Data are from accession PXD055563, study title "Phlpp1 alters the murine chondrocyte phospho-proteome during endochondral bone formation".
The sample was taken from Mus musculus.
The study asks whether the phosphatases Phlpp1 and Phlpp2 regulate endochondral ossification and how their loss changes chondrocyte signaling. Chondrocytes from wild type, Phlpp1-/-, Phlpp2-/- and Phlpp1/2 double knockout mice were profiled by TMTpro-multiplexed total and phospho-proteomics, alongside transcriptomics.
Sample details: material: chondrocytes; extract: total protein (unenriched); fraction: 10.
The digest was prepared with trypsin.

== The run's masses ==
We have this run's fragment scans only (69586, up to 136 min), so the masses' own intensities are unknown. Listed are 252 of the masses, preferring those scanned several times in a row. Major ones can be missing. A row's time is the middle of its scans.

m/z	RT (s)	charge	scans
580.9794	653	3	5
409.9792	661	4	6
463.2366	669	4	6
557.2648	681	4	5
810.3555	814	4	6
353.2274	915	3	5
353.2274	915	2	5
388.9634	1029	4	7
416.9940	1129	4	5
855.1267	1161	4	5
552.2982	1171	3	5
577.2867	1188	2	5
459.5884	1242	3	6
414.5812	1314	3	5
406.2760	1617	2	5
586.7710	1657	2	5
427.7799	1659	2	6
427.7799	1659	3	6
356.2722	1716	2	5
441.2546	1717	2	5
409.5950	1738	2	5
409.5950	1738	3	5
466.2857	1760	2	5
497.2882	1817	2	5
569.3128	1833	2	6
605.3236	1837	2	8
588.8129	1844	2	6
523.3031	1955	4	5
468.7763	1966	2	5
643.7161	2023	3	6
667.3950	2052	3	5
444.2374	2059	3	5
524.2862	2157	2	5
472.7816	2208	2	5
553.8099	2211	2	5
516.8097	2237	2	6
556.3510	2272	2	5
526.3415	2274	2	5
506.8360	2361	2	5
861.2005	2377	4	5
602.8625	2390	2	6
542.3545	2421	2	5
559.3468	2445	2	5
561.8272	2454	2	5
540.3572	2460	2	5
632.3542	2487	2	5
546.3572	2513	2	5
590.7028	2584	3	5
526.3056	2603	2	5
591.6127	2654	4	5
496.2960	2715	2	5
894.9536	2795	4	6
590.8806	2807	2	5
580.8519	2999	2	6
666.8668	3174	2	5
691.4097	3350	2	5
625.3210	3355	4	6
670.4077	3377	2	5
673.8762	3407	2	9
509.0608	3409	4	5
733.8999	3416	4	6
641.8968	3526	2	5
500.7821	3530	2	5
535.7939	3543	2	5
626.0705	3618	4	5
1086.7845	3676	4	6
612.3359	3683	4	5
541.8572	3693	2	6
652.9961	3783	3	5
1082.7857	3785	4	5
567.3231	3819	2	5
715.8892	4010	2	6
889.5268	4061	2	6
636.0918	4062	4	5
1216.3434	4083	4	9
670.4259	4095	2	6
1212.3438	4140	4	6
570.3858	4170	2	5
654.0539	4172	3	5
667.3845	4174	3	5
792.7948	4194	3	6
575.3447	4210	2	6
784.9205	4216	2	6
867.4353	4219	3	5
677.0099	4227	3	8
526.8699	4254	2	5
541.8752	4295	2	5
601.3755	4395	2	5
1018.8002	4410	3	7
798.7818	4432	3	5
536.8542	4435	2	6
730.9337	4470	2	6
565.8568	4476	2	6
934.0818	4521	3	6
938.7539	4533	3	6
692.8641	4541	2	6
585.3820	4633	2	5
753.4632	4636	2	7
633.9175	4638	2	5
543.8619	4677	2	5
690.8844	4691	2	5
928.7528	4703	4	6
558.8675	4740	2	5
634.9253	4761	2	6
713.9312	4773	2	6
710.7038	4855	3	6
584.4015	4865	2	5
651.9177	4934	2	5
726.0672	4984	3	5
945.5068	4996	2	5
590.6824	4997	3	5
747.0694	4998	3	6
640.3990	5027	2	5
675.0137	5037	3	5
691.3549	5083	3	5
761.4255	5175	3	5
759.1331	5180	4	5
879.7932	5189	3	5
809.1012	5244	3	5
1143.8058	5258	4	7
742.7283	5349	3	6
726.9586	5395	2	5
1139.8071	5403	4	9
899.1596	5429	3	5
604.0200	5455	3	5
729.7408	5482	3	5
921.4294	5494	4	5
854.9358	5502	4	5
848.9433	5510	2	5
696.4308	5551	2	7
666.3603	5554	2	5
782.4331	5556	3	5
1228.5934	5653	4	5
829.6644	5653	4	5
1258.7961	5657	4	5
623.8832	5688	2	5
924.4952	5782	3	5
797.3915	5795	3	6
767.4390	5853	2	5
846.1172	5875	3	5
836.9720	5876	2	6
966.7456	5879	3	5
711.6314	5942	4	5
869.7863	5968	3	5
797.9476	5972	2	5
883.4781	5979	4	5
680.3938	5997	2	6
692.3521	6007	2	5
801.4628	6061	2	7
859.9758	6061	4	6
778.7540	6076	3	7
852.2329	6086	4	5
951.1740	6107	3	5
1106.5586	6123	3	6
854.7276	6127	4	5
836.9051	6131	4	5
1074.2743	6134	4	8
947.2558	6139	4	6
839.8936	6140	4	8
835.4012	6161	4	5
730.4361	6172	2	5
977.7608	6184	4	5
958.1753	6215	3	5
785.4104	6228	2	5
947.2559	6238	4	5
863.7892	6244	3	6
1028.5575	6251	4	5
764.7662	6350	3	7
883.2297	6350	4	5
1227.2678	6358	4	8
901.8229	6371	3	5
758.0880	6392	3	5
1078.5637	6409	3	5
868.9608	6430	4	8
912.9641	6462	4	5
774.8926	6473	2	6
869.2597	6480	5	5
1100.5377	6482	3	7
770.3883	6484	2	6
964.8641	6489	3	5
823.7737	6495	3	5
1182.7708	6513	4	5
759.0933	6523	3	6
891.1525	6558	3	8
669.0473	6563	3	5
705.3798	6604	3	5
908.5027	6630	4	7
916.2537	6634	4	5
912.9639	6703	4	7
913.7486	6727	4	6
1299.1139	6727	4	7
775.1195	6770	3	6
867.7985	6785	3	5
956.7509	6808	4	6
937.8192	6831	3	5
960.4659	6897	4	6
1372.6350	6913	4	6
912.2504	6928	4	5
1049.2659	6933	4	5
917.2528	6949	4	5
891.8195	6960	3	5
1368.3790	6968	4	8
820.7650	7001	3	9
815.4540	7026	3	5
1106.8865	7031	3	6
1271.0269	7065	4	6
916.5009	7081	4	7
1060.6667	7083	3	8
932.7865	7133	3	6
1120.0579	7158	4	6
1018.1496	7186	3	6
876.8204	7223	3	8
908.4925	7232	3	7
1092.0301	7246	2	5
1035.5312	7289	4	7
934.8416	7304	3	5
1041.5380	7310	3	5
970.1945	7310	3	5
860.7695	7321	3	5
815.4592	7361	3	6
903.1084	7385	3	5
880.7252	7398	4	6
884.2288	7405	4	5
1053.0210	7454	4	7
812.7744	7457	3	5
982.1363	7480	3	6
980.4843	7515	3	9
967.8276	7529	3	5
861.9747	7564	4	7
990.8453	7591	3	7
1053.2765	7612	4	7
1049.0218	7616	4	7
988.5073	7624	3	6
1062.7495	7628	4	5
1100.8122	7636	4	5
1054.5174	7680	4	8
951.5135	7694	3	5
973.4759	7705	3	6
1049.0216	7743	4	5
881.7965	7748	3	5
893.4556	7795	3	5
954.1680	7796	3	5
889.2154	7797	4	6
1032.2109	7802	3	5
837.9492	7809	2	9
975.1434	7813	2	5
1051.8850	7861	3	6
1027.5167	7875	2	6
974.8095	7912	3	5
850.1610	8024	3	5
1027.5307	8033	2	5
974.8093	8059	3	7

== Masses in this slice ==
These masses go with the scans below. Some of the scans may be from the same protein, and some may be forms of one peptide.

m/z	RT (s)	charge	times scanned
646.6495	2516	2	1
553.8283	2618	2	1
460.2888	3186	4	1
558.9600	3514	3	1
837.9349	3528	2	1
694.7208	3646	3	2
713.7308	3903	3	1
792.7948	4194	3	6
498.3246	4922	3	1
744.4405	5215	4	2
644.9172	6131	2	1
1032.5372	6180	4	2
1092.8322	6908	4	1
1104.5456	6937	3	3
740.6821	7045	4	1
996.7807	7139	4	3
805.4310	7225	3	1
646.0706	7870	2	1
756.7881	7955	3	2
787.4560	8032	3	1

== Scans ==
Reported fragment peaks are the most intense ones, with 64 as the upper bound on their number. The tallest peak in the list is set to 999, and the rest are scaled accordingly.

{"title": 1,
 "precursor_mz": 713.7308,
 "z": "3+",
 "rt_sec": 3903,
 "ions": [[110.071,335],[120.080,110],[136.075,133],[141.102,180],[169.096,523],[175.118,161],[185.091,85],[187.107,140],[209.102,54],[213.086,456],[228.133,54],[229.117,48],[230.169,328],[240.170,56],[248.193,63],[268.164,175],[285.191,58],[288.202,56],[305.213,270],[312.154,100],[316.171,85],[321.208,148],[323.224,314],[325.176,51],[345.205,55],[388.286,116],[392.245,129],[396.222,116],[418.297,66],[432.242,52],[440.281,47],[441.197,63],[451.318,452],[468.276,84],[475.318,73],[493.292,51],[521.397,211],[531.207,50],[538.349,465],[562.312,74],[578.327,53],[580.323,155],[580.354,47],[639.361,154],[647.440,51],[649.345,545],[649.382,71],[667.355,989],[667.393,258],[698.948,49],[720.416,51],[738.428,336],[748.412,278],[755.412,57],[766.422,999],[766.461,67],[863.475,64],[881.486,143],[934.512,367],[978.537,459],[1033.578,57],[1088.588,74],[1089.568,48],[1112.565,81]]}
Peptide: (tmtpro)-STSSVPAVQPDVESK(tmtpro) (confident, 99%)
From: Large ribosomal subunit protein uL18m (Mrpl18, Q9CQL5)
Peak labels: 141.102 [internal PA-CO], 169.096 [internal PA], 185.091 [internal PD-CO], 187.107 [internal SV], 213.086 [internal PD], 228.133 [internal VQ], 229.117 [internal VE], 268.164 [internal VPA], 305.213 [intact tag], 312.154 [internal PDV], 392.245 [b1], 396.222 [internal PAVQ], 432.242 [y5-H2O^2], 441.197 [internal PDVE], 451.318 [y1], 493.292 [b2], 538.349 [y2], 562.312 [b3-H2O], 580.323 [b3], 639.361 [a4], 649.345 [b4-H2O], 649.382 [y3-H2O], 667.355 [b4], 667.393 [y3], 738.428 [a5], 748.412 [b5-H2O], 766.422 [b5], 766.461 [y4], 863.475 [b6], 881.486 [y5], 934.512 [b7], 978.537 [y6], 1033.578 [b8], 1088.588 [y7-H2O], 1089.568 [y7-NH3]

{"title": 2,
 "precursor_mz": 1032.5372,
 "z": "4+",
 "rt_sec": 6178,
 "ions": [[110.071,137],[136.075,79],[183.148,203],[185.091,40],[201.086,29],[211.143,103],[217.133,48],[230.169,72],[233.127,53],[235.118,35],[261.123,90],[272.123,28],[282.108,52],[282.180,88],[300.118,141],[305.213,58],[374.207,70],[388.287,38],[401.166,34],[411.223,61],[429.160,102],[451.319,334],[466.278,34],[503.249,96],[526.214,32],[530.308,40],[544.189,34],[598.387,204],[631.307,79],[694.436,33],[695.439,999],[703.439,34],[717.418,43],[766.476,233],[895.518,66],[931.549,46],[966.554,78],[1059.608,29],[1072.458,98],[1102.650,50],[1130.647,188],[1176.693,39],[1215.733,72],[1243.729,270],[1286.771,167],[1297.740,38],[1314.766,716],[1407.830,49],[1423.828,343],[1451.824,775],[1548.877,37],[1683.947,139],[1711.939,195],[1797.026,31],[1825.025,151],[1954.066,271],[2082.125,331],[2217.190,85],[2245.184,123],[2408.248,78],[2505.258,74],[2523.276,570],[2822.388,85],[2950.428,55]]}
Peptide: (tmtpro)-RIEVEQALAHPYLEQYYDPSDEPIAEAPFK(tmtpro) (confident, 99%)
From: Mitogen-activated protein kinase 1 (Mapk1, P63085)
Peak labels: 110.071 [immonium H], 136.075 [immonium Y], 183.148 [internal PI-CO], 185.091 [internal PS], 201.086 [internal AE], 211.143 [internal PI], 233.127 [internal PY-CO], 235.118 [internal HP], 261.123 [internal PY], 272.123 [internal AEA], 282.108 [internal DPS-H2O], 282.180 [internal PIA], 300.118 [internal DPS], 305.213 [intact tag], 374.207 [internal PYL], 411.223 [internal EPIA], 429.160 [internal PSDE], 451.319 [y1], 466.278 [b5^2], 503.249 [internal PYLE], 526.214 [internal PSDEP], 530.308 [b6^2], 598.387 [y2], 631.307 [internal PYLEQ], 695.439 [y3], 703.439 [b3], 766.476 [y4], 895.518 [y5], 931.549 [b5], 966.554 [y6], 1059.608 [b6], 1102.650 [a7], 1130.647 [b7], 1176.693 [y8], 1215.733 [a8], 1243.729 [b8], 1286.771 [a9], 1297.740 [b9-NH3], 1314.766 [b9], 1423.828 [a10], 1451.824 [b10], 1548.877 [b11], 1683.947 [a12], 1711.939 [b12], 1797.026 [a13], 1825.025 [b13], 1954.066 [b14], 2082.125 [b15], 2217.190 [a16], 2245.184 [b16], 2408.248 [b17], 2505.258 [b18-H2O], 2523.276 [b18], 2822.388 [b21]

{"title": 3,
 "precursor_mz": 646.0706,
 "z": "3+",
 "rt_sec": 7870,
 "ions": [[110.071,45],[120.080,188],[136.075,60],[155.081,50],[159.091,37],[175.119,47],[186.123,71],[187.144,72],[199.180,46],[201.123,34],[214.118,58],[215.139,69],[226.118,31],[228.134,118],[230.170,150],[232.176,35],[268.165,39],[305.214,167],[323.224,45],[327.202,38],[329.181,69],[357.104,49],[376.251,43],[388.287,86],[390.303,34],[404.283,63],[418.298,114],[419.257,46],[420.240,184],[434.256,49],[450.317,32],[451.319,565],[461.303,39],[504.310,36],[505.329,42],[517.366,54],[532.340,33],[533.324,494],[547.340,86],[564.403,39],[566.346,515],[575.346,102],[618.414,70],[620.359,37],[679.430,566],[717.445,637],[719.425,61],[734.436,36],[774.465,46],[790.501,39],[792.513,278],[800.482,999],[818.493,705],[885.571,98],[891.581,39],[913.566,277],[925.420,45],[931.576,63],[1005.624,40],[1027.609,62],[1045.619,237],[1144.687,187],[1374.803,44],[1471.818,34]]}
Peptide: (tmtpro)-DILATINVILDK(tmtpro) (confident, 99%)
From: Adhesion G protein-coupled receptor F5 (Adgrf5, G5E8Q8)
Peak labels: 186.123 [internal NV-CO], 187.144 [internal TI-CO], 214.118 [internal NV], 215.139 [internal TI], 228.134 [internal IN], 305.214 [intact tag], 327.202 [internal INV], 329.181 [internal TIN], 420.240 [b1], 451.319 [y1], 505.329 [a2], 533.324 [b2], 566.346 [y2], 618.414 [a3], 679.430 [y3], 717.445 [b4], 790.501 [a5], 792.513 [y4], 800.482 [b5-H2O], 818.493 [b5], 891.581 [y5], 913.566 [b6-H2O], 931.576 [b6], 1005.624 [y6], 1027.609 [b7-H2O], 1045.619 [b7], 1144.687 [b8]

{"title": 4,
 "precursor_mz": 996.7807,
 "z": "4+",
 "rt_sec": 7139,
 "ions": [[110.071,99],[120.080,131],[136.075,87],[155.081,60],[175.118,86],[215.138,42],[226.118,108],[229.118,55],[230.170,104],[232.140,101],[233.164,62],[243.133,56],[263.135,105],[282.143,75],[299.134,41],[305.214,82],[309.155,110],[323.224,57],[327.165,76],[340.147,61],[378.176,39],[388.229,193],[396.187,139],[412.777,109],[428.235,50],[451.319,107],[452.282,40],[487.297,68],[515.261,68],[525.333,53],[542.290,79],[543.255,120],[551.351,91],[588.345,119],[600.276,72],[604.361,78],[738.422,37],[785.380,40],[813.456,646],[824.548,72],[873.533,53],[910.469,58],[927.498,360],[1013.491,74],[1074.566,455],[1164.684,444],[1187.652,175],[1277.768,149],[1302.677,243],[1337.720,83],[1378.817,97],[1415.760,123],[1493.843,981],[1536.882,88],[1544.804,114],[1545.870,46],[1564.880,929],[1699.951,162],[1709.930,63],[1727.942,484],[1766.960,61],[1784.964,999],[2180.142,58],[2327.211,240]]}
Peptide: (tmtpro)-SK(tmtpro)PQDLTDAYGPPSNFLEIDIFNPQTVGVGR (confident, 99%)
From: Sorting nexin-12 (Snx12, O70493)
Peak labels: 120.080 [immonium F], 136.075 [immonium Y], 155.081 [internal GP], 175.118 [y1], 215.138 [internal LT], 226.118 [internal PQ], 229.118 [internal DL], 232.140 [y2], 243.133 [internal LE], 282.143 [internal PPS], 299.134 [internal PSN], 305.214 [intact tag], 309.155 [internal PQT-H2O], 327.165 [internal PQT], 388.229 [y4], 396.187 [internal PPSN], 412.777 [b2^2], 487.297 [y5], 525.333 [b4^2], 543.255 [internal PPSNF], 588.345 [y6], 738.422 [b8-H2O^2], 813.456 [y8], 824.548 [b2], 910.469 [y9-NH3], 927.498 [y9], 1074.566 [y10], 1164.684 [b5], 1187.652 [y11], 1277.768 [b6], 1302.677 [y12], 1378.817 [b7], 1415.760 [y13], 1493.843 [b8], 1536.882 [a9], 1544.804 [y14], 1564.880 [b9], 1699.951 [a10], 1709.930 [b10-H2O], 1727.942 [b10], 1766.960 [b11-H2O], 1784.964 [b11], 2180.142 [b15], 2327.211 [b16]

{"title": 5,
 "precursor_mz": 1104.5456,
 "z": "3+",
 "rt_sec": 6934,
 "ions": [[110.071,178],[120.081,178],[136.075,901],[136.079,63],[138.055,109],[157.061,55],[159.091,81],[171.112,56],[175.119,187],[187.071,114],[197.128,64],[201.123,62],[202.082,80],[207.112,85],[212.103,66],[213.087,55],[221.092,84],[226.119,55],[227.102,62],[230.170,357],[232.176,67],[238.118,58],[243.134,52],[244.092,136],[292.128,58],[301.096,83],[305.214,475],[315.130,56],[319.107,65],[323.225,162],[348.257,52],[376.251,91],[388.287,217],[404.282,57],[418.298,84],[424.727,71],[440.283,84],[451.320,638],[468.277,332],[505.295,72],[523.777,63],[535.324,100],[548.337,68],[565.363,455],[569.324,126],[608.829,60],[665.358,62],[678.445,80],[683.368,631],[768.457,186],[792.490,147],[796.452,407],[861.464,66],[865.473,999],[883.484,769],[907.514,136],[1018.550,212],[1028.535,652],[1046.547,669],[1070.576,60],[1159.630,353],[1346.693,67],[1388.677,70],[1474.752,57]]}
Peptide: (tmtpro)-YTNLSYIGEGAYGMVC(cam)SAYDNLNK(tmtpro) (confident, 99%)
From: Mitogen-activated protein kinase 1 (Mapk1, P63085)
Peak labels: 136.075 [immonium Y], 171.112 [internal IG], 187.071 [internal GE], 201.123 [internal LS], 221.092 [internal YG], 244.092 [internal GEG], 292.128 [internal GAY], 301.096 [internal C(cam)SA-H2O], 305.214 [intact tag], 315.130 [internal GEGA], 319.107 [internal C(cam)SA], 440.283 [a1], 451.320 [y1], 468.277 [b1], 548.337 [y2-NH3], 565.363 [y2], 569.324 [b2], 665.358 [b3-H2O], 678.445 [y3], 683.368 [b3], 768.457 [a4], 792.490 [y4], 796.452 [b4], 865.473 [b5-H2O], 883.484 [b5], 907.514 [y5], 1018.550 [a6], 1028.535 [b6-H2O], 1046.547 [b6], 1070.576 [y6], 1159.630 [b7], 1388.677 [y9]

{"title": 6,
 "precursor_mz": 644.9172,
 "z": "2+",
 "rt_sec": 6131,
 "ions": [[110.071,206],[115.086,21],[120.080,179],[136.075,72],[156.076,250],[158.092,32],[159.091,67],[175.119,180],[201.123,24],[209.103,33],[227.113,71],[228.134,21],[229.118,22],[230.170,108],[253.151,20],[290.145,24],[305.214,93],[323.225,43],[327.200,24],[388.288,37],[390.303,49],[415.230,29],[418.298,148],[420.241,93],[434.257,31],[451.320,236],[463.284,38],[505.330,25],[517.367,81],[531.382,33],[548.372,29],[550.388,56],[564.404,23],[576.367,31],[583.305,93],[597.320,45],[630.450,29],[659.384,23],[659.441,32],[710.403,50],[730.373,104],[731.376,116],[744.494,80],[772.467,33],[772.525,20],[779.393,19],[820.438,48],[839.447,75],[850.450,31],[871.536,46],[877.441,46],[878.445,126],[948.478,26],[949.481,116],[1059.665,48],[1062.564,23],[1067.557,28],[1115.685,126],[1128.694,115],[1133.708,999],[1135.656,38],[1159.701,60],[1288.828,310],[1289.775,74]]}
Peptide: (tmtpro)-LVINISGLR (probable, 90%)
From: Potassium voltage-gated channel subfamily A member 6 (Kcna6, Q61923)
Peak labels: 158.092 [y1-NH3], 175.119 [y1], 305.214 [intact tag], 390.303 [a1], 415.230 [y4-NH3], 418.298 [b1], 517.367 [b2], 630.450 [b3], 659.384 [y6], 744.494 [b4], 772.467 [y7], 871.536 [y8], 1288.828 [p]

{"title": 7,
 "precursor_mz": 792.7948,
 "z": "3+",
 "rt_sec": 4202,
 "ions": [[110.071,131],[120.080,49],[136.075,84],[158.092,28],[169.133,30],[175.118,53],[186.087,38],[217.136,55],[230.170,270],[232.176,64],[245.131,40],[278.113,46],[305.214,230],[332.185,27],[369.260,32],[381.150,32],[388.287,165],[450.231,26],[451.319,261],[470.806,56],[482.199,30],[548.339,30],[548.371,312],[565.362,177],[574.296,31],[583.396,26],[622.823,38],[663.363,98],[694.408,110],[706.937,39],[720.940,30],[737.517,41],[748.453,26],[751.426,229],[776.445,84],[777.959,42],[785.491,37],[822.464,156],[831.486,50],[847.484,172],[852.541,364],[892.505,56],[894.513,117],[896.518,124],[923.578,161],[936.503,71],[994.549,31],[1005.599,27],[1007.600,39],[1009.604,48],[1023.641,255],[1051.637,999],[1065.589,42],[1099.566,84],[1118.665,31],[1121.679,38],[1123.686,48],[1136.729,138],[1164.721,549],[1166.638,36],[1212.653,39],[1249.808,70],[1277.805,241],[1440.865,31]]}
Peptide: (tmtpro)-K(tmtpro)DAQILYNAGENK(tmtpro) (confident, 99%)
From: Annexin A3 (Anxa3, O35639)
Peak labels: 136.075 [immonium Y], 158.092 [internal NA-CO], 186.087 [internal NA], 278.113 [internal YN], 305.214 [intact tag], 369.260 [b1^2], 451.319 [y1], 548.339 [y2-NH3], 565.362 [y2], 694.408 [y3], 720.940 [b7^2], 737.517 [b1], 751.426 [y4], 777.959 [b8^2], 822.464 [y5], 852.541 [b2], 923.578 [b3], 936.503 [y6], 1023.641 [a4], 1051.637 [b4], 1099.566 [y7], 1136.729 [a5], 1164.721 [b5], 1212.653 [y8], 1249.808 [a6], 1277.805 [b6], 1440.865 [b7]

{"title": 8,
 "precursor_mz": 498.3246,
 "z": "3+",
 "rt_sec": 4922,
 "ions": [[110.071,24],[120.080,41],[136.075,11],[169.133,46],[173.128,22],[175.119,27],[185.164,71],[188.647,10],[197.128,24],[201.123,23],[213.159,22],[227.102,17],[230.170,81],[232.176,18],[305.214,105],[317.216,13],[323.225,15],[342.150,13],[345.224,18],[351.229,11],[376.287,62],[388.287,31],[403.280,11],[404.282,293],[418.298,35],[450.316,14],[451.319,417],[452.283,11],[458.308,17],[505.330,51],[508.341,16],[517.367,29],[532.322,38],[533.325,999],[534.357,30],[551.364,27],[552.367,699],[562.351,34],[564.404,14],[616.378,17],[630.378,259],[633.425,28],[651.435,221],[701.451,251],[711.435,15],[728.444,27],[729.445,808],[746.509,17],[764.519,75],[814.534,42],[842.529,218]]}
Peptide: (tmtpro)-VEPVLVTK(tmtpro) (confident, 99%)
From: Kinectin (Ktn1, Q61595)
Peak labels: 169.133 [internal PV-CO], 173.128 [internal VT-CO], 185.164 [internal VL-CO], 197.128 [internal PV], 201.123 [internal VT], 213.159 [internal VL], 227.102 [internal EP], 305.214 [intact tag], 317.216 [y3-H2O^2], 376.287 [a1], 404.282 [b1], 451.319 [y1], 505.330 [a2], 533.325 [b2], 534.357 [y2-H2O], 552.367 [y2], 630.378 [b3], 633.425 [y3-H2O], 651.435 [y3], 701.451 [a4], 711.435 [b4-H2O], 729.445 [b4], 746.509 [y4-H2O], 764.519 [y4], 814.534 [a5], 842.529 [b5]

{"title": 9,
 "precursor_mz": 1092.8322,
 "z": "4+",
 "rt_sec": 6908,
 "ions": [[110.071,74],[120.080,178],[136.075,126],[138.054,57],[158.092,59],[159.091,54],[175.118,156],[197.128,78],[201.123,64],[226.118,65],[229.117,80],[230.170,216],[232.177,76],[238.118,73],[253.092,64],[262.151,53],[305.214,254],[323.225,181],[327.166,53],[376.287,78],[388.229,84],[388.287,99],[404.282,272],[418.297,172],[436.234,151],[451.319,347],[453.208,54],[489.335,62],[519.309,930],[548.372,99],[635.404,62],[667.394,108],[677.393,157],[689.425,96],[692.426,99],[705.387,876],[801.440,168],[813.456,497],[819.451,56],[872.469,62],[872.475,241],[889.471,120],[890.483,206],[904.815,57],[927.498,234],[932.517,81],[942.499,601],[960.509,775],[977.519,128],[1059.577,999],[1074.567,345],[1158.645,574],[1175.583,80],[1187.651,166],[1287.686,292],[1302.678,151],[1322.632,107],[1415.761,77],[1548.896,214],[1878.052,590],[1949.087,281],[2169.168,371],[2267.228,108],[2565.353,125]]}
Against scan 4, the neutral mass is about 384.21 Da heavier. The peaks in common include scan 4's y1, y4, y8, y9, y10, y11, y12 and y13. Shifted by that mass: that scan's b5 to 1548.896 (b8 here), b8 to 1878.052 (b11 here), b9 to 1949.087 (b12 here), b11 to 2169.168 (b14 here).
Peptide: (tmtpro)-RLN(deam)SK(tmtpro)PQDLTDAYGPPSNFLEIDIFNPQTVGVGR (probable, 85%); something else (unlikely, 15%)
From: Sorting nexin-12 (Snx12, O70493)
Peak labels: 120.080 [immonium F], 136.075 [immonium Y], 158.092 [y1-NH3], 175.118 [y1], 305.214 [intact tag], 327.166 [internal PQT], 388.229 [y4], 689.425 [b3], 813.456 [y8], 927.498 [y9], 1074.567 [y10], 1187.651 [y11], 1302.678 [y12], 1415.761 [y13], 1548.896 [b8], 1878.052 [b11], 1949.087 [b12], 2169.168 [b14]

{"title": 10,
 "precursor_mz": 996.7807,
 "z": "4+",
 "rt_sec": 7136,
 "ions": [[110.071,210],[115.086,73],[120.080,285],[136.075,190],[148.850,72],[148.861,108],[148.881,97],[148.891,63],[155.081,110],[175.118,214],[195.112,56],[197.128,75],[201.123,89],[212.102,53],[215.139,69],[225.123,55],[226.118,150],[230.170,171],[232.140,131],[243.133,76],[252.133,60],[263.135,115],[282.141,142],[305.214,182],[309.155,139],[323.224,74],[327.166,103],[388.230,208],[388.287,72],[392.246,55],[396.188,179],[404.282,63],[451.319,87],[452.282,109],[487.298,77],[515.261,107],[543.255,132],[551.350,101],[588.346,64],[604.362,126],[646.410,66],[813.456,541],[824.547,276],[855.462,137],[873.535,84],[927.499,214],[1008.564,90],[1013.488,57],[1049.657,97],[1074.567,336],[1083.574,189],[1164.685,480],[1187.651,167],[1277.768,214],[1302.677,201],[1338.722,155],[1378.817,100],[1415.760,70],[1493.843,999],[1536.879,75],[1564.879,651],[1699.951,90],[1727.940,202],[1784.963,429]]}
Same precursor as scan 4 and at about the same time. The peaks in common include scan 4's y5, y6, y8, y9, y10, y11, y12 and y13.
Peptide: (tmtpro)-SK(tmtpro)PQDLTDAYGPPSNFLEIDIFNPQTVGVGR (confident, 99%)
From: Sorting nexin-12 (Snx12, O70493)
Peak labels: 120.080 [immonium F], 136.075 [immonium Y], 155.081 [internal GP], 175.118 [y1], 195.112 [internal PP], 197.128 [internal LT-H2O], 201.123 [internal TV], 212.102 [internal NP], 215.139 [internal LT], 225.123 [internal LE-H2O], 226.118 [internal PQ], 232.140 [y2], 243.133 [internal LE], 252.133 [internal GPP], 305.214 [intact tag], 309.155 [internal PQT-H2O], 327.166 [internal PQT], 388.230 [y4], 392.246 [b1], 396.188 [internal PPSN], 487.298 [y5], 543.255 [internal PPSNF], 588.346 [y6], 813.456 [y8], 824.547 [b2], 855.462 [b10-H2O^2], 927.499 [y9], 1049.657 [b4], 1074.567 [y10], 1164.685 [b5], 1187.651 [y11], 1277.768 [b6], 1302.677 [y12], 1378.817 [b7], 1415.760 [y13], 1493.843 [b8], 1536.879 [a9], 1564.879 [b9], 1699.951 [a10], 1727.940 [b10], 1784.963 [b11]

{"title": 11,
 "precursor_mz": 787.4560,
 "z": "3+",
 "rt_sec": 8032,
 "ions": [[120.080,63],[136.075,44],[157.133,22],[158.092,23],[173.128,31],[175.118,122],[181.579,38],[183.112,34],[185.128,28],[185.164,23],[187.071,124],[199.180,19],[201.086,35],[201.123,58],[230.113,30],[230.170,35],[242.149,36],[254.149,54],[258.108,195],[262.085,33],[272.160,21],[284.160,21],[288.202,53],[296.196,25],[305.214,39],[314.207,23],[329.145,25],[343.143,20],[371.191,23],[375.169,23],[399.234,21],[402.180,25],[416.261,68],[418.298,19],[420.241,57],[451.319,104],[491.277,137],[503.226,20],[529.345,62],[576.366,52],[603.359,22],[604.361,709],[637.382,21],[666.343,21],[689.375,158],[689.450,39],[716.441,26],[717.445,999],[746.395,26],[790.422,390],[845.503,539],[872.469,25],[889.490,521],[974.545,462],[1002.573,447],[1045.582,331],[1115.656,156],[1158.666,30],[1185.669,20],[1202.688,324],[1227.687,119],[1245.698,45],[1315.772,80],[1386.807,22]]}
Peptide: (tmtpro)-DALIAGEALSLLVTC(cam)LQLR (confident, 99%)
From: Ubiquitin carboxyl-terminal hydrolase 24 (Usp24, B1AY13)
Peak labels: 157.133 [internal AL-CO], 158.092 [y1-NH3], 173.128 [internal LS-CO], 175.118 [y1], 183.112 [internal LS-H2O], 185.128 [internal AL], 187.071 [internal GE], 201.086 [internal EA], 201.123 [internal LS], 242.149 [internal LQ], 254.149 [internal ALS-H2O], 258.108 [internal AGE], 262.085 [internal TC(cam)], 272.160 [internal ALS], 288.202 [y2], 296.196 [internal LSL-H2O], 305.214 [intact tag], 314.207 [internal LSL], 329.145 [internal AGEA], 371.191 [internal IAGE], 375.169 [internal TC(cam)L], 399.234 [y3-NH3], 402.180 [internal C(cam)LQ], 416.261 [y3], 420.241 [b1], 491.277 [b2], 503.226 [internal TC(cam)LQ], 529.345 [y4], 576.366 [a3], 604.361 [b3], 689.375 [y5], 689.450 [a4], 717.445 [b4], 790.422 [y6], 845.503 [b6], 872.469 [y7-NH3], 889.490 [y7], 974.545 [b7], 1002.573 [y8], 1045.582 [b8], 1115.656 [y9], 1158.666 [b9], 1185.669 [y10-NH3], 1202.688 [y10], 1227.687 [b10-H2O], 1245.698 [b10], 1315.772 [y11], 1386.807 [y12]

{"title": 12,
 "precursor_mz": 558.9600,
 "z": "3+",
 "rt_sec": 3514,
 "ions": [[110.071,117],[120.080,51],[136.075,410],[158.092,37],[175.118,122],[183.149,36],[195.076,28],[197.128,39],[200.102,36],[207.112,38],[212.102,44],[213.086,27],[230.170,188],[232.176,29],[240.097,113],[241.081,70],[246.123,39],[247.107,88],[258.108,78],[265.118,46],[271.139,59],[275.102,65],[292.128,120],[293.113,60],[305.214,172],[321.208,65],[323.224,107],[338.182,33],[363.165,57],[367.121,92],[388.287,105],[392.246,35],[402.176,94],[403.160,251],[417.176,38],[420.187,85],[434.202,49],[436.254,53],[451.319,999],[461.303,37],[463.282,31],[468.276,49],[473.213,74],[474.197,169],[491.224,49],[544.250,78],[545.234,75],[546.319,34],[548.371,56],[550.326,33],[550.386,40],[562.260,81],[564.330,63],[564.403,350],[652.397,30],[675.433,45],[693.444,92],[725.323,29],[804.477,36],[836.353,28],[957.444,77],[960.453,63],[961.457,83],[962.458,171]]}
Peptide: QYQAAYEQELK(tmtpro) (confident, 99%)
From: Annexin A3 (Anxa3, O35639)
Peak labels: 136.075 [immonium Y], 200.102 [internal QA], 240.097 [internal EQ-H2O], 258.108 [internal EQ], 265.118 [internal YE-CO], 271.139 [internal QAA], 275.102 [b2-NH3], 292.128 [b2], 293.113 [internal YE], 305.214 [intact tag], 363.165 [internal YQA], 402.176 [b3-H2O], 403.160 [b3-NH3], 420.187 [b3], 434.202 [internal YQAA], 451.319 [y1], 473.213 [b4-H2O], 474.197 [b4-NH3], 491.224 [b4], 544.250 [b5-H2O], 545.234 [b5-NH3], 562.260 [b5], 564.403 [y2], 675.433 [y3-H2O], 693.444 [y3], 725.323 [b6], 804.477 [y4-NH3], 836.353 [b7-H2O]

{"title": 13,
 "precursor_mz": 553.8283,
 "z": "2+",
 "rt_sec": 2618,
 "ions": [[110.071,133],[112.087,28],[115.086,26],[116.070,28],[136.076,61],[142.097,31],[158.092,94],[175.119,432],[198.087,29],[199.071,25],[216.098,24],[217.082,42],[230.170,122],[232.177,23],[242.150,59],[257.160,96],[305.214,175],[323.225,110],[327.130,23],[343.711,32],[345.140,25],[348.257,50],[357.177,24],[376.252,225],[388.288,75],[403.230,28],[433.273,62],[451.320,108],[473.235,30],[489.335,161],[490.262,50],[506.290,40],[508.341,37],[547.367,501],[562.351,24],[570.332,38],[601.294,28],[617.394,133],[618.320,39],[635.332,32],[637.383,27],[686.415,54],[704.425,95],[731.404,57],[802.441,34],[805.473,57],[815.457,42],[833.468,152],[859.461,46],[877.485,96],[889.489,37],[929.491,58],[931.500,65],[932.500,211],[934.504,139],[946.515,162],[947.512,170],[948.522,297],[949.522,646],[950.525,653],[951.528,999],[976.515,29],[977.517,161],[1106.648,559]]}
Peptide: (tmtpro)-ALQSEVR (confident, 99%)
From: Kinectin (Ktn1, Q61595)
Peak labels: 112.087 [immonium R-NH3], 158.092 [y1-NH3], 175.119 [y1], 257.160 [y2-NH3], 305.214 [intact tag], 327.130 [internal QSE-H2O], 345.140 [internal QSE], 348.257 [a1], 376.252 [b1], 403.230 [y3], 473.235 [y4-NH3], 489.335 [b2], 490.262 [y4], 601.294 [y5-NH3], 617.394 [b3], 618.320 [y5], 686.415 [b4-H2O], 704.425 [b4], 731.404 [y6], 805.473 [a5], 815.457 [b5-H2O], 833.468 [b5], 1106.648 [p]

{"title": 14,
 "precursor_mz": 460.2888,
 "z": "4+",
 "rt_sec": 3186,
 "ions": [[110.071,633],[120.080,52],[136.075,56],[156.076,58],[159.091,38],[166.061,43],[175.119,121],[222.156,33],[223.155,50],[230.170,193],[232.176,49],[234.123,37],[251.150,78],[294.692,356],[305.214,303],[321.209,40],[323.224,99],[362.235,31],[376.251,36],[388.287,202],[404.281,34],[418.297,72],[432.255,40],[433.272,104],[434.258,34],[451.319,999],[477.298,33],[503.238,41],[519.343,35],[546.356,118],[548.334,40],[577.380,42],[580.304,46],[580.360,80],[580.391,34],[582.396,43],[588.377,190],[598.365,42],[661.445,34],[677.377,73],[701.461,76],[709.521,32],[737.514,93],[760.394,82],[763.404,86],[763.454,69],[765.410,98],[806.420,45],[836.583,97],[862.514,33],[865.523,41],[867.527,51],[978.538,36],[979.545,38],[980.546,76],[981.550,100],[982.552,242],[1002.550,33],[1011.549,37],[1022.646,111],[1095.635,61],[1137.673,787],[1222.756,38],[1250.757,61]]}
Peptide: (tmtpro)-K(tmtpro)VADDLHK(tmtpro) (confident, 99%)
From: Kinectin (Ktn1, Q61595)
Peak labels: 110.071 [immonium H], 223.155 [internal LH-CO], 251.150 [internal LH], 294.692 [y2^2], 305.214 [intact tag], 451.319 [y1], 588.377 [y2], 701.461 [y3], 709.521 [a1], 737.514 [b1], 836.583 [b2], 1002.550 [y6], 1022.646 [b4], 1137.673 [b5], 1222.756 [a6], 1250.757 [b6]

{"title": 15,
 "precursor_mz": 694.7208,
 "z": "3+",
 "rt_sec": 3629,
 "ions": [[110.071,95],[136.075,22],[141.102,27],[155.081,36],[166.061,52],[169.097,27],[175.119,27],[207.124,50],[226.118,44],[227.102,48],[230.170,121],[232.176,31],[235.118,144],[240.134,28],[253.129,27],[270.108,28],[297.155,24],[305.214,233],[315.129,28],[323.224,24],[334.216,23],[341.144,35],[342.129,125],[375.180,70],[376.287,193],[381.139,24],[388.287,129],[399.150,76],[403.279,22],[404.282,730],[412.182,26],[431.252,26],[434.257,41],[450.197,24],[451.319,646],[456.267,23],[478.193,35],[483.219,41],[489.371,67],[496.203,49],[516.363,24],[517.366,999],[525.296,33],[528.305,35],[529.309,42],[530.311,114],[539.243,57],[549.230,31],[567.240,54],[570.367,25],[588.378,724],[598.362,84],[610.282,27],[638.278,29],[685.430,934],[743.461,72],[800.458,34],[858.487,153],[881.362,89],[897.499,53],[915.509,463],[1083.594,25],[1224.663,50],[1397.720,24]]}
Peptide: (tmtpro)-VIPEN(deam)GPAAQDPHK(tmtpro) (confident, 99%)
From: 2-oxoglutarate dehydrogenase complex component E1 (Ogdh, Q60597)
Peak labels: 110.071 [immonium H], 141.102 [internal PA-CO], 155.081 [internal GP], 169.097 [internal PA], 207.124 [internal PH-CO], 226.118 [internal GPA], 227.102 [internal PE], 235.118 [internal PH], 240.134 [internal PAA], 270.108 [internal N(deam)GP], 297.155 [internal GPAA], 305.214 [intact tag], 315.129 [internal AQD], 341.144 [internal QDP], 342.129 [internal PEN(deam)], 376.287 [a1], 399.150 [internal PEN(deam)G], 404.282 [b1], 412.182 [internal AQDP], 451.319 [y1], 483.219 [internal PAAQD], 489.371 [a2], 496.203 [internal PEN(deam)GP], 517.366 [b2], 567.240 [internal PEN(deam)GPA], 570.367 [y2-H2O], 588.378 [y2], 685.430 [y3], 743.461 [b4], 800.458 [y4], 858.487 [b5], 897.499 [b6-H2O], 915.509 [b6], 1083.594 [b8], 1224.663 [y9], 1397.720 [b11]

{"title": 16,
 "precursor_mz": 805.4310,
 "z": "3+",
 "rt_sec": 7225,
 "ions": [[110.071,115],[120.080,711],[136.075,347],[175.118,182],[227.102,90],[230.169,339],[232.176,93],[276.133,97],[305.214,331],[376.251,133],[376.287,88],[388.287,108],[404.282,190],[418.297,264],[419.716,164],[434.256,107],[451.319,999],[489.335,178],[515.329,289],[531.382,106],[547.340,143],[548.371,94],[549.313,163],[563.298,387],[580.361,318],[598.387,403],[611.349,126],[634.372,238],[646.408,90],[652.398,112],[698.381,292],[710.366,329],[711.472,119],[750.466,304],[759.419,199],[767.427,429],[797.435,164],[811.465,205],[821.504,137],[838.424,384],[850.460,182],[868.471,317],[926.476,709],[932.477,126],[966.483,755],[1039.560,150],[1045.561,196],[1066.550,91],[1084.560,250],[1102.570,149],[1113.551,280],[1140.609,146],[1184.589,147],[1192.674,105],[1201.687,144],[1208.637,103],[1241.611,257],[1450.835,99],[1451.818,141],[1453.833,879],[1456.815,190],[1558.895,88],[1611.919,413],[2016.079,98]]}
Peptide: (tmtpro)-LESYEITMNGFNLFK(tmtpro) (probable, 90%)
From: Ubiquitin carboxyl-terminal hydrolase 24 (Usp24, B1AY13)
Peak labels: 120.080 [immonium F], 136.075 [immonium Y], 305.214 [intact tag], 418.297 [b1], 451.319 [y1], 547.340 [b2], 598.387 [y2], 634.372 [b3], 711.472 [y3], 797.435 [b4], 926.476 [b5], 1039.560 [b6], 1140.609 [b7]

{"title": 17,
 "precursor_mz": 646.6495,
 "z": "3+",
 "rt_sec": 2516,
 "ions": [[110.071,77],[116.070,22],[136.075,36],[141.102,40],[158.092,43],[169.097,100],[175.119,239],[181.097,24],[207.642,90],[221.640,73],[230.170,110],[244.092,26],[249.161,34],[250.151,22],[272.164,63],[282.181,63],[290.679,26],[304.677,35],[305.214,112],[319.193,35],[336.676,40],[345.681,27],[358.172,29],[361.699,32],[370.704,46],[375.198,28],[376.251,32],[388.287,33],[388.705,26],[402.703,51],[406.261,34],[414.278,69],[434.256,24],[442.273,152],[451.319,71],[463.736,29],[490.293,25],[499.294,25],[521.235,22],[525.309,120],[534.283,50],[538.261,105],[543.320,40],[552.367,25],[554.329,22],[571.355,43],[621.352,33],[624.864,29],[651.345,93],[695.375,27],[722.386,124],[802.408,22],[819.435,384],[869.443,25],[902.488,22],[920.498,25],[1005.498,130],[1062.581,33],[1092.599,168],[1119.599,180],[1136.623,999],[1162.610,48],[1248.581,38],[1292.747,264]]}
Peptide: (tmtpro)-HTM(ox)NEGEPAIYAER (confident, 99%)
From: Testin (Tes, Q921W7)
Peak labels: 110.071 [immonium H], 136.075 [immonium Y], 158.092 [y1-NH3], 175.119 [y1], 221.640 [b1^2], 272.164 [b2^2], 282.181 [internal PAI], 305.214 [intact tag], 336.676 [b3-H2O^2], 345.681 [b3^2], 358.172 [y3-NH3], 361.699 [y6^2], 375.198 [y3], 402.703 [b4^2], 414.278 [a1], 442.273 [b1], 521.235 [y4-NH3], 525.309 [b2-H2O], 538.261 [y4], 543.320 [b2], 651.345 [y5], 722.386 [y6], 802.408 [y7-NH3], 819.435 [y7], 869.443 [b5-CH4SO], 1005.498 [y9], 1248.581 [y11]

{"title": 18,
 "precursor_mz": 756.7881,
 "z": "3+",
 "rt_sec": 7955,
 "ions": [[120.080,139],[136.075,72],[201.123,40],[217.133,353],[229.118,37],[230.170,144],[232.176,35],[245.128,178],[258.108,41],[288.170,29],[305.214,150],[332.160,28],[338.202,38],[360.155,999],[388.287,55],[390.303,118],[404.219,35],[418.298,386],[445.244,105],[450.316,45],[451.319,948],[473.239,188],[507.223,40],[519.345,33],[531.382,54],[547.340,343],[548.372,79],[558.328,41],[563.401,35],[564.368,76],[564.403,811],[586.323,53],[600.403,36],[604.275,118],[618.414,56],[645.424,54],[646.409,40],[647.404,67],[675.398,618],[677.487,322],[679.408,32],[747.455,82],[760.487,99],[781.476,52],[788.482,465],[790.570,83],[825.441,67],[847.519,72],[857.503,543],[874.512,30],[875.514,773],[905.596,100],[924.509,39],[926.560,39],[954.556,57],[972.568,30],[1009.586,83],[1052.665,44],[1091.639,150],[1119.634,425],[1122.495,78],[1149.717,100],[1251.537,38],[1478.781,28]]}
Peptide: (tmtpro)-IEQLSPFPFDLLLK(tmtpro) (confident, 99%)
From: 2-oxoglutarate dehydrogenase complex component E1 (Ogdh, Q60597)
Peak labels: 120.080 [immonium F], 201.123 [internal LS], 217.133 [internal PF-CO], 229.118 [internal DL], 245.128 [internal PF], 258.108 [internal EQ], 305.214 [intact tag], 332.160 [internal SPF], 360.155 [internal PFD], 390.303 [a1], 418.298 [b1], 445.244 [internal LSPF], 451.319 [y1], 473.239 [internal PFDL], 507.223 [internal FPFD], 519.345 [a2], 547.340 [b2], 564.403 [y2], 586.323 [internal PFDLL], 604.275 [internal PFPFD], 647.404 [a3], 675.398 [b3], 677.487 [y3], 760.487 [a4], 788.482 [b4], 790.570 [y4], 847.519 [a5], 857.503 [b5-H2O], 875.514 [b5], 905.596 [y5], 954.556 [b6-H2O], 972.568 [b6], 1052.665 [y6], 1091.639 [a7], 1119.634 [b7], 1149.717 [y7], 1478.781 [b10]

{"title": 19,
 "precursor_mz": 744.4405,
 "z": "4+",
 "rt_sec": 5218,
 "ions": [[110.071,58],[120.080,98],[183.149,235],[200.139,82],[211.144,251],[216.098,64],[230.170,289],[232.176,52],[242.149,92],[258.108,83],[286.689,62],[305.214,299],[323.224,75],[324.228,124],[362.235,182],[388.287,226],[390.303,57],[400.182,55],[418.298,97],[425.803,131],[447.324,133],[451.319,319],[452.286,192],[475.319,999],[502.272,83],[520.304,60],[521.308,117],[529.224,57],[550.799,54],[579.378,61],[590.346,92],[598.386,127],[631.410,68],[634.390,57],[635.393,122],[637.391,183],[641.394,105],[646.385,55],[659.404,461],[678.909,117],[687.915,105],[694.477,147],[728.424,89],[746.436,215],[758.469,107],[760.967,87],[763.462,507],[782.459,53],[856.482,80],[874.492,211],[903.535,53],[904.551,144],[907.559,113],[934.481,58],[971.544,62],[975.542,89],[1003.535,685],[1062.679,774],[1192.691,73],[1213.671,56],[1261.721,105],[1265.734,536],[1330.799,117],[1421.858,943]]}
Peptide: (tmtpro)-GLPSSQEPLLQVPEK(tmtpro)PSQK(tmtpro) (confident, 99%)
From: Transforming acidic coiled-coil-containing protein 2 (Tacc2, Q9JJG0)
Peak labels: 183.149 [internal LP-CO], 211.144 [internal LP], 216.098 [internal SQ], 242.149 [internal LQ], 258.108 [internal QE], 305.214 [intact tag], 324.228 [internal PLL], 362.235 [b1], 400.182 [internal PSSQ], 447.324 [a2], 451.319 [y1], 452.286 [internal PLLQ], 475.319 [b2], 529.224 [internal PSSQE], 579.378 [y2], 598.386 [y5^2], 631.410 [a4], 641.394 [b4-H2O], 659.404 [b4], 728.424 [b5-H2O], 746.436 [b5], 758.469 [internal VPEK(tmtpro)], 760.967 [y8^2], 763.462 [y4], 856.482 [b6-H2O], 874.492 [b6], 971.544 [internal PEK(tmtpro)PSQ], 975.542 [a7], 1003.535 [b7], 1213.671 [b9], 1421.858 [y7]

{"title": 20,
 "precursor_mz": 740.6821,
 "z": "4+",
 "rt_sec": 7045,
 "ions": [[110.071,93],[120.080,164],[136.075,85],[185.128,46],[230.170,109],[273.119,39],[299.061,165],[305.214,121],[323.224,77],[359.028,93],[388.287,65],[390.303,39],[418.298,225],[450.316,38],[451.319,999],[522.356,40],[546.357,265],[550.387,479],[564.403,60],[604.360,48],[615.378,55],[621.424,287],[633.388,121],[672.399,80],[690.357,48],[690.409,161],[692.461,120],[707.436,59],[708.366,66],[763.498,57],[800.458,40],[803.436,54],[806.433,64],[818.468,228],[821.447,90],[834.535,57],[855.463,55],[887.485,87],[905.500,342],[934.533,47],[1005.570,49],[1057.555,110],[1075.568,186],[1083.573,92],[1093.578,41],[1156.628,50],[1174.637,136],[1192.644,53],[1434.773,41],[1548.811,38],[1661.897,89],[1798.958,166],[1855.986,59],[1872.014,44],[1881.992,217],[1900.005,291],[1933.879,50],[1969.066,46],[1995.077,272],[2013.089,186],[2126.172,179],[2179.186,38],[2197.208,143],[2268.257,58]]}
Peptide: (tmtpro)-IQSGQSSTVIENIHTIIAAAAVK(tmtpro) (confident, 99%)
From: Ubiquitin carboxyl-terminal hydrolase 24 (Usp24, B1AY13)
Peak labels: 110.071 [immonium H], 185.128 [internal IA], 273.119 [internal QSG], 305.214 [intact tag], 390.303 [a1], 418.298 [b1], 451.319 [y1], 546.357 [b2], 550.387 [y2], 615.378 [b3-H2O], 621.424 [y3], 633.388 [b3], 672.399 [b4-H2O], 690.409 [b4], 692.461 [y4], 763.498 [y5], 800.458 [b5-H2O], 818.468 [b5], 834.535 [y6], 887.485 [b6-H2O], 905.500 [b6], 1075.568 [b8-H2O], 1093.578 [b8], 1174.637 [b9-H2O], 1192.644 [b9], 1434.773 [b11], 1548.811 [b12], 1661.897 [b13], 1798.958 [b14], 1872.014 [a15], 1881.992 [b15-H2O], 1900.005 [b15], 1995.077 [b16-H2O], 2013.089 [b16], 2126.172 [b17], 2179.186 [b18-H2O], 2197.208 [b18], 2268.257 [b19]

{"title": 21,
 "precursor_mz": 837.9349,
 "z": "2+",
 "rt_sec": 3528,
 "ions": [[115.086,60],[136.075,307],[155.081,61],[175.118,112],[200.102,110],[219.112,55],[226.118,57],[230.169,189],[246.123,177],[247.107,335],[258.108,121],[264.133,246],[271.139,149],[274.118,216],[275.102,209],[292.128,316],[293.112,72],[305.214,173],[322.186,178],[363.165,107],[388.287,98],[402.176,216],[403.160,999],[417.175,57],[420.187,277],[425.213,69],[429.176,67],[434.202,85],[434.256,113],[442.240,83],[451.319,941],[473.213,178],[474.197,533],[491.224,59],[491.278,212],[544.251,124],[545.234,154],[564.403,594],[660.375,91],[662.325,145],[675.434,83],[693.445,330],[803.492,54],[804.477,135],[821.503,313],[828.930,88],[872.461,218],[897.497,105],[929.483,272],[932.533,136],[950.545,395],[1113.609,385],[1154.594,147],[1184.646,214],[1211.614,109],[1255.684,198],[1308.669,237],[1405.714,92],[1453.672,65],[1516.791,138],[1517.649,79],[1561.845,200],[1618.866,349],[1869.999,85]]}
Same neutral mass as scan 12, at another charge and at about the same time. Shared peaks include that scan's b2, b3, b4, y1, y2 and y3.
Peptide: QYQAAYEQELK(tmtpro) (confident, 99%)
From: Annexin A3 (Anxa3, O35639)
Peak labels: 136.075 [immonium Y], 200.102 [internal QA], 258.108 [internal EQ], 264.133 [a2], 271.139 [internal QAA], 274.118 [b2-H2O], 275.102 [b2-NH3], 292.128 [b2], 293.112 [internal YE], 305.214 [intact tag], 363.165 [internal YQA], 402.176 [b3-H2O], 403.160 [b3-NH3], 420.187 [b3], 434.202 [internal YQAA], 451.319 [y1], 473.213 [b4-H2O], 474.197 [b4-NH3], 491.224 [b4], 544.251 [b5-H2O], 545.234 [b5-NH3], 564.403 [y2], 675.434 [y3-H2O], 693.445 [y3], 803.492 [y4-H2O], 804.477 [y4-NH3], 821.503 [y4], 828.930 [p-H2O^2], 932.533 [y5-H2O], 950.545 [y5], 1113.609 [y6], 1184.646 [y7], 1255.684 [y8]

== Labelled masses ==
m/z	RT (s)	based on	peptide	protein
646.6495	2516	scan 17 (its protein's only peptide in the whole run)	(tmtpro)-HTM(ox)NEGEPAIYAER	Tes (rests on one peptide)
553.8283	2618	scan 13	(tmtpro)-ALQSEVR	Ktn1
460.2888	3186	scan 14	(tmtpro)-K(tmtpro)VADDLHK(tmtpro)	Ktn1
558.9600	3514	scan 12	QYQAAYEQELK(tmtpro)	Anxa3
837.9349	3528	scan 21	QYQAAYEQELK(tmtpro)	Anxa3
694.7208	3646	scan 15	(tmtpro)-VIPEN(deam)GPAAQDPHK(tmtpro)	Ogdh
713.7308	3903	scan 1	(tmtpro)-STSSVPAVQPDVESK(tmtpro)	Mrpl18
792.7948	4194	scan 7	(tmtpro)-K(tmtpro)DAQILYNAGENK(tmtpro)	Anxa3
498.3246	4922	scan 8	(tmtpro)-VEPVLVTK(tmtpro)	Ktn1
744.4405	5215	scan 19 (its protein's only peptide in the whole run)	(tmtpro)-GLPSSQEPLLQVPEK(tmtpro)PSQK(tmtpro)	Tacc2 (rests on one peptide)
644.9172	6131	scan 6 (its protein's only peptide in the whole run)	(tmtpro)-LVINISGLR	Kcna6 (rests on one peptide)
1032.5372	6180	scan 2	(tmtpro)-RIEVEQALAHPYLEQYYDPSDEPIAEAPFK(tmtpro)	Mapk1
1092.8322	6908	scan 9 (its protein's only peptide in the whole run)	(tmtpro)-RLN(deam)SK(tmtpro)PQDLTDAYGPPSNFLEIDIFNPQTVGVGR	Snx12 (rests on one peptide)
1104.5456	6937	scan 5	(tmtpro)-YTNLSYIGEGAYGMVC(cam)SAYDNLNK(tmtpro)	Mapk1
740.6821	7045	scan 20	(tmtpro)-IQSGQSSTVIENIHTIIAAAAVK(tmtpro)	Usp24
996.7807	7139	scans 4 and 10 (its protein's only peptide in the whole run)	(tmtpro)-SK(tmtpro)PQDLTDAYGPPSNFLEIDIFNPQTVGVGR	Snx12 (rests on one peptide)
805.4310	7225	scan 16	(tmtpro)-LESYEITMNGFNLFK(tmtpro)	Usp24
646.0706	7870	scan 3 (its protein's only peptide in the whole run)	(tmtpro)-DILATINVILDK(tmtpro)	Adgrf5 (rests on one peptide)
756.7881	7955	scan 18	(tmtpro)-IEQLSPFPFDLLLK(tmtpro)	Ogdh
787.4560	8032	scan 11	(tmtpro)-DALIAGEALSLLVTC(cam)LQLR	Usp24

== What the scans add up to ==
- Scans 2 and 5: 2 peptides of Mitogen-activated protein kinase 1 (Mapk1, P63085). These scans cover residues 23-46 and 299-328 of its 358 residues.
- Scans 4, 9 and 10: 2 peptides of Sorting nexin-12 (Snx12, O70493). These scans cover residues 11-44 of its 165 residues.
- Scans 7, 12 and 21: 2 peptides of Annexin A3 (Anxa3, O35639). These scans cover residues 59-69 and 177-189 of its 323 residues.
- Scans 8, 13 and 14: 3 peptides of Kinectin (Ktn1, Q61595). These scans cover residues 143-150, 712-718 and 1254-1261 of its 1327 residues.
- Scans 11, 16 and 20: 3 peptides of Ubiquitin carboxyl-terminal hydrolase 24 (Usp24, B1AY13). These scans cover residues 478-500, 776-790 and 1400-1418 of its 2617 residues.
- Scans 15 and 18: 2 peptides of 2-oxoglutarate dehydrogenase complex component E1 (Ogdh, Q60597). These scans cover residues 884-897 and 930-943 of its 1023 residues.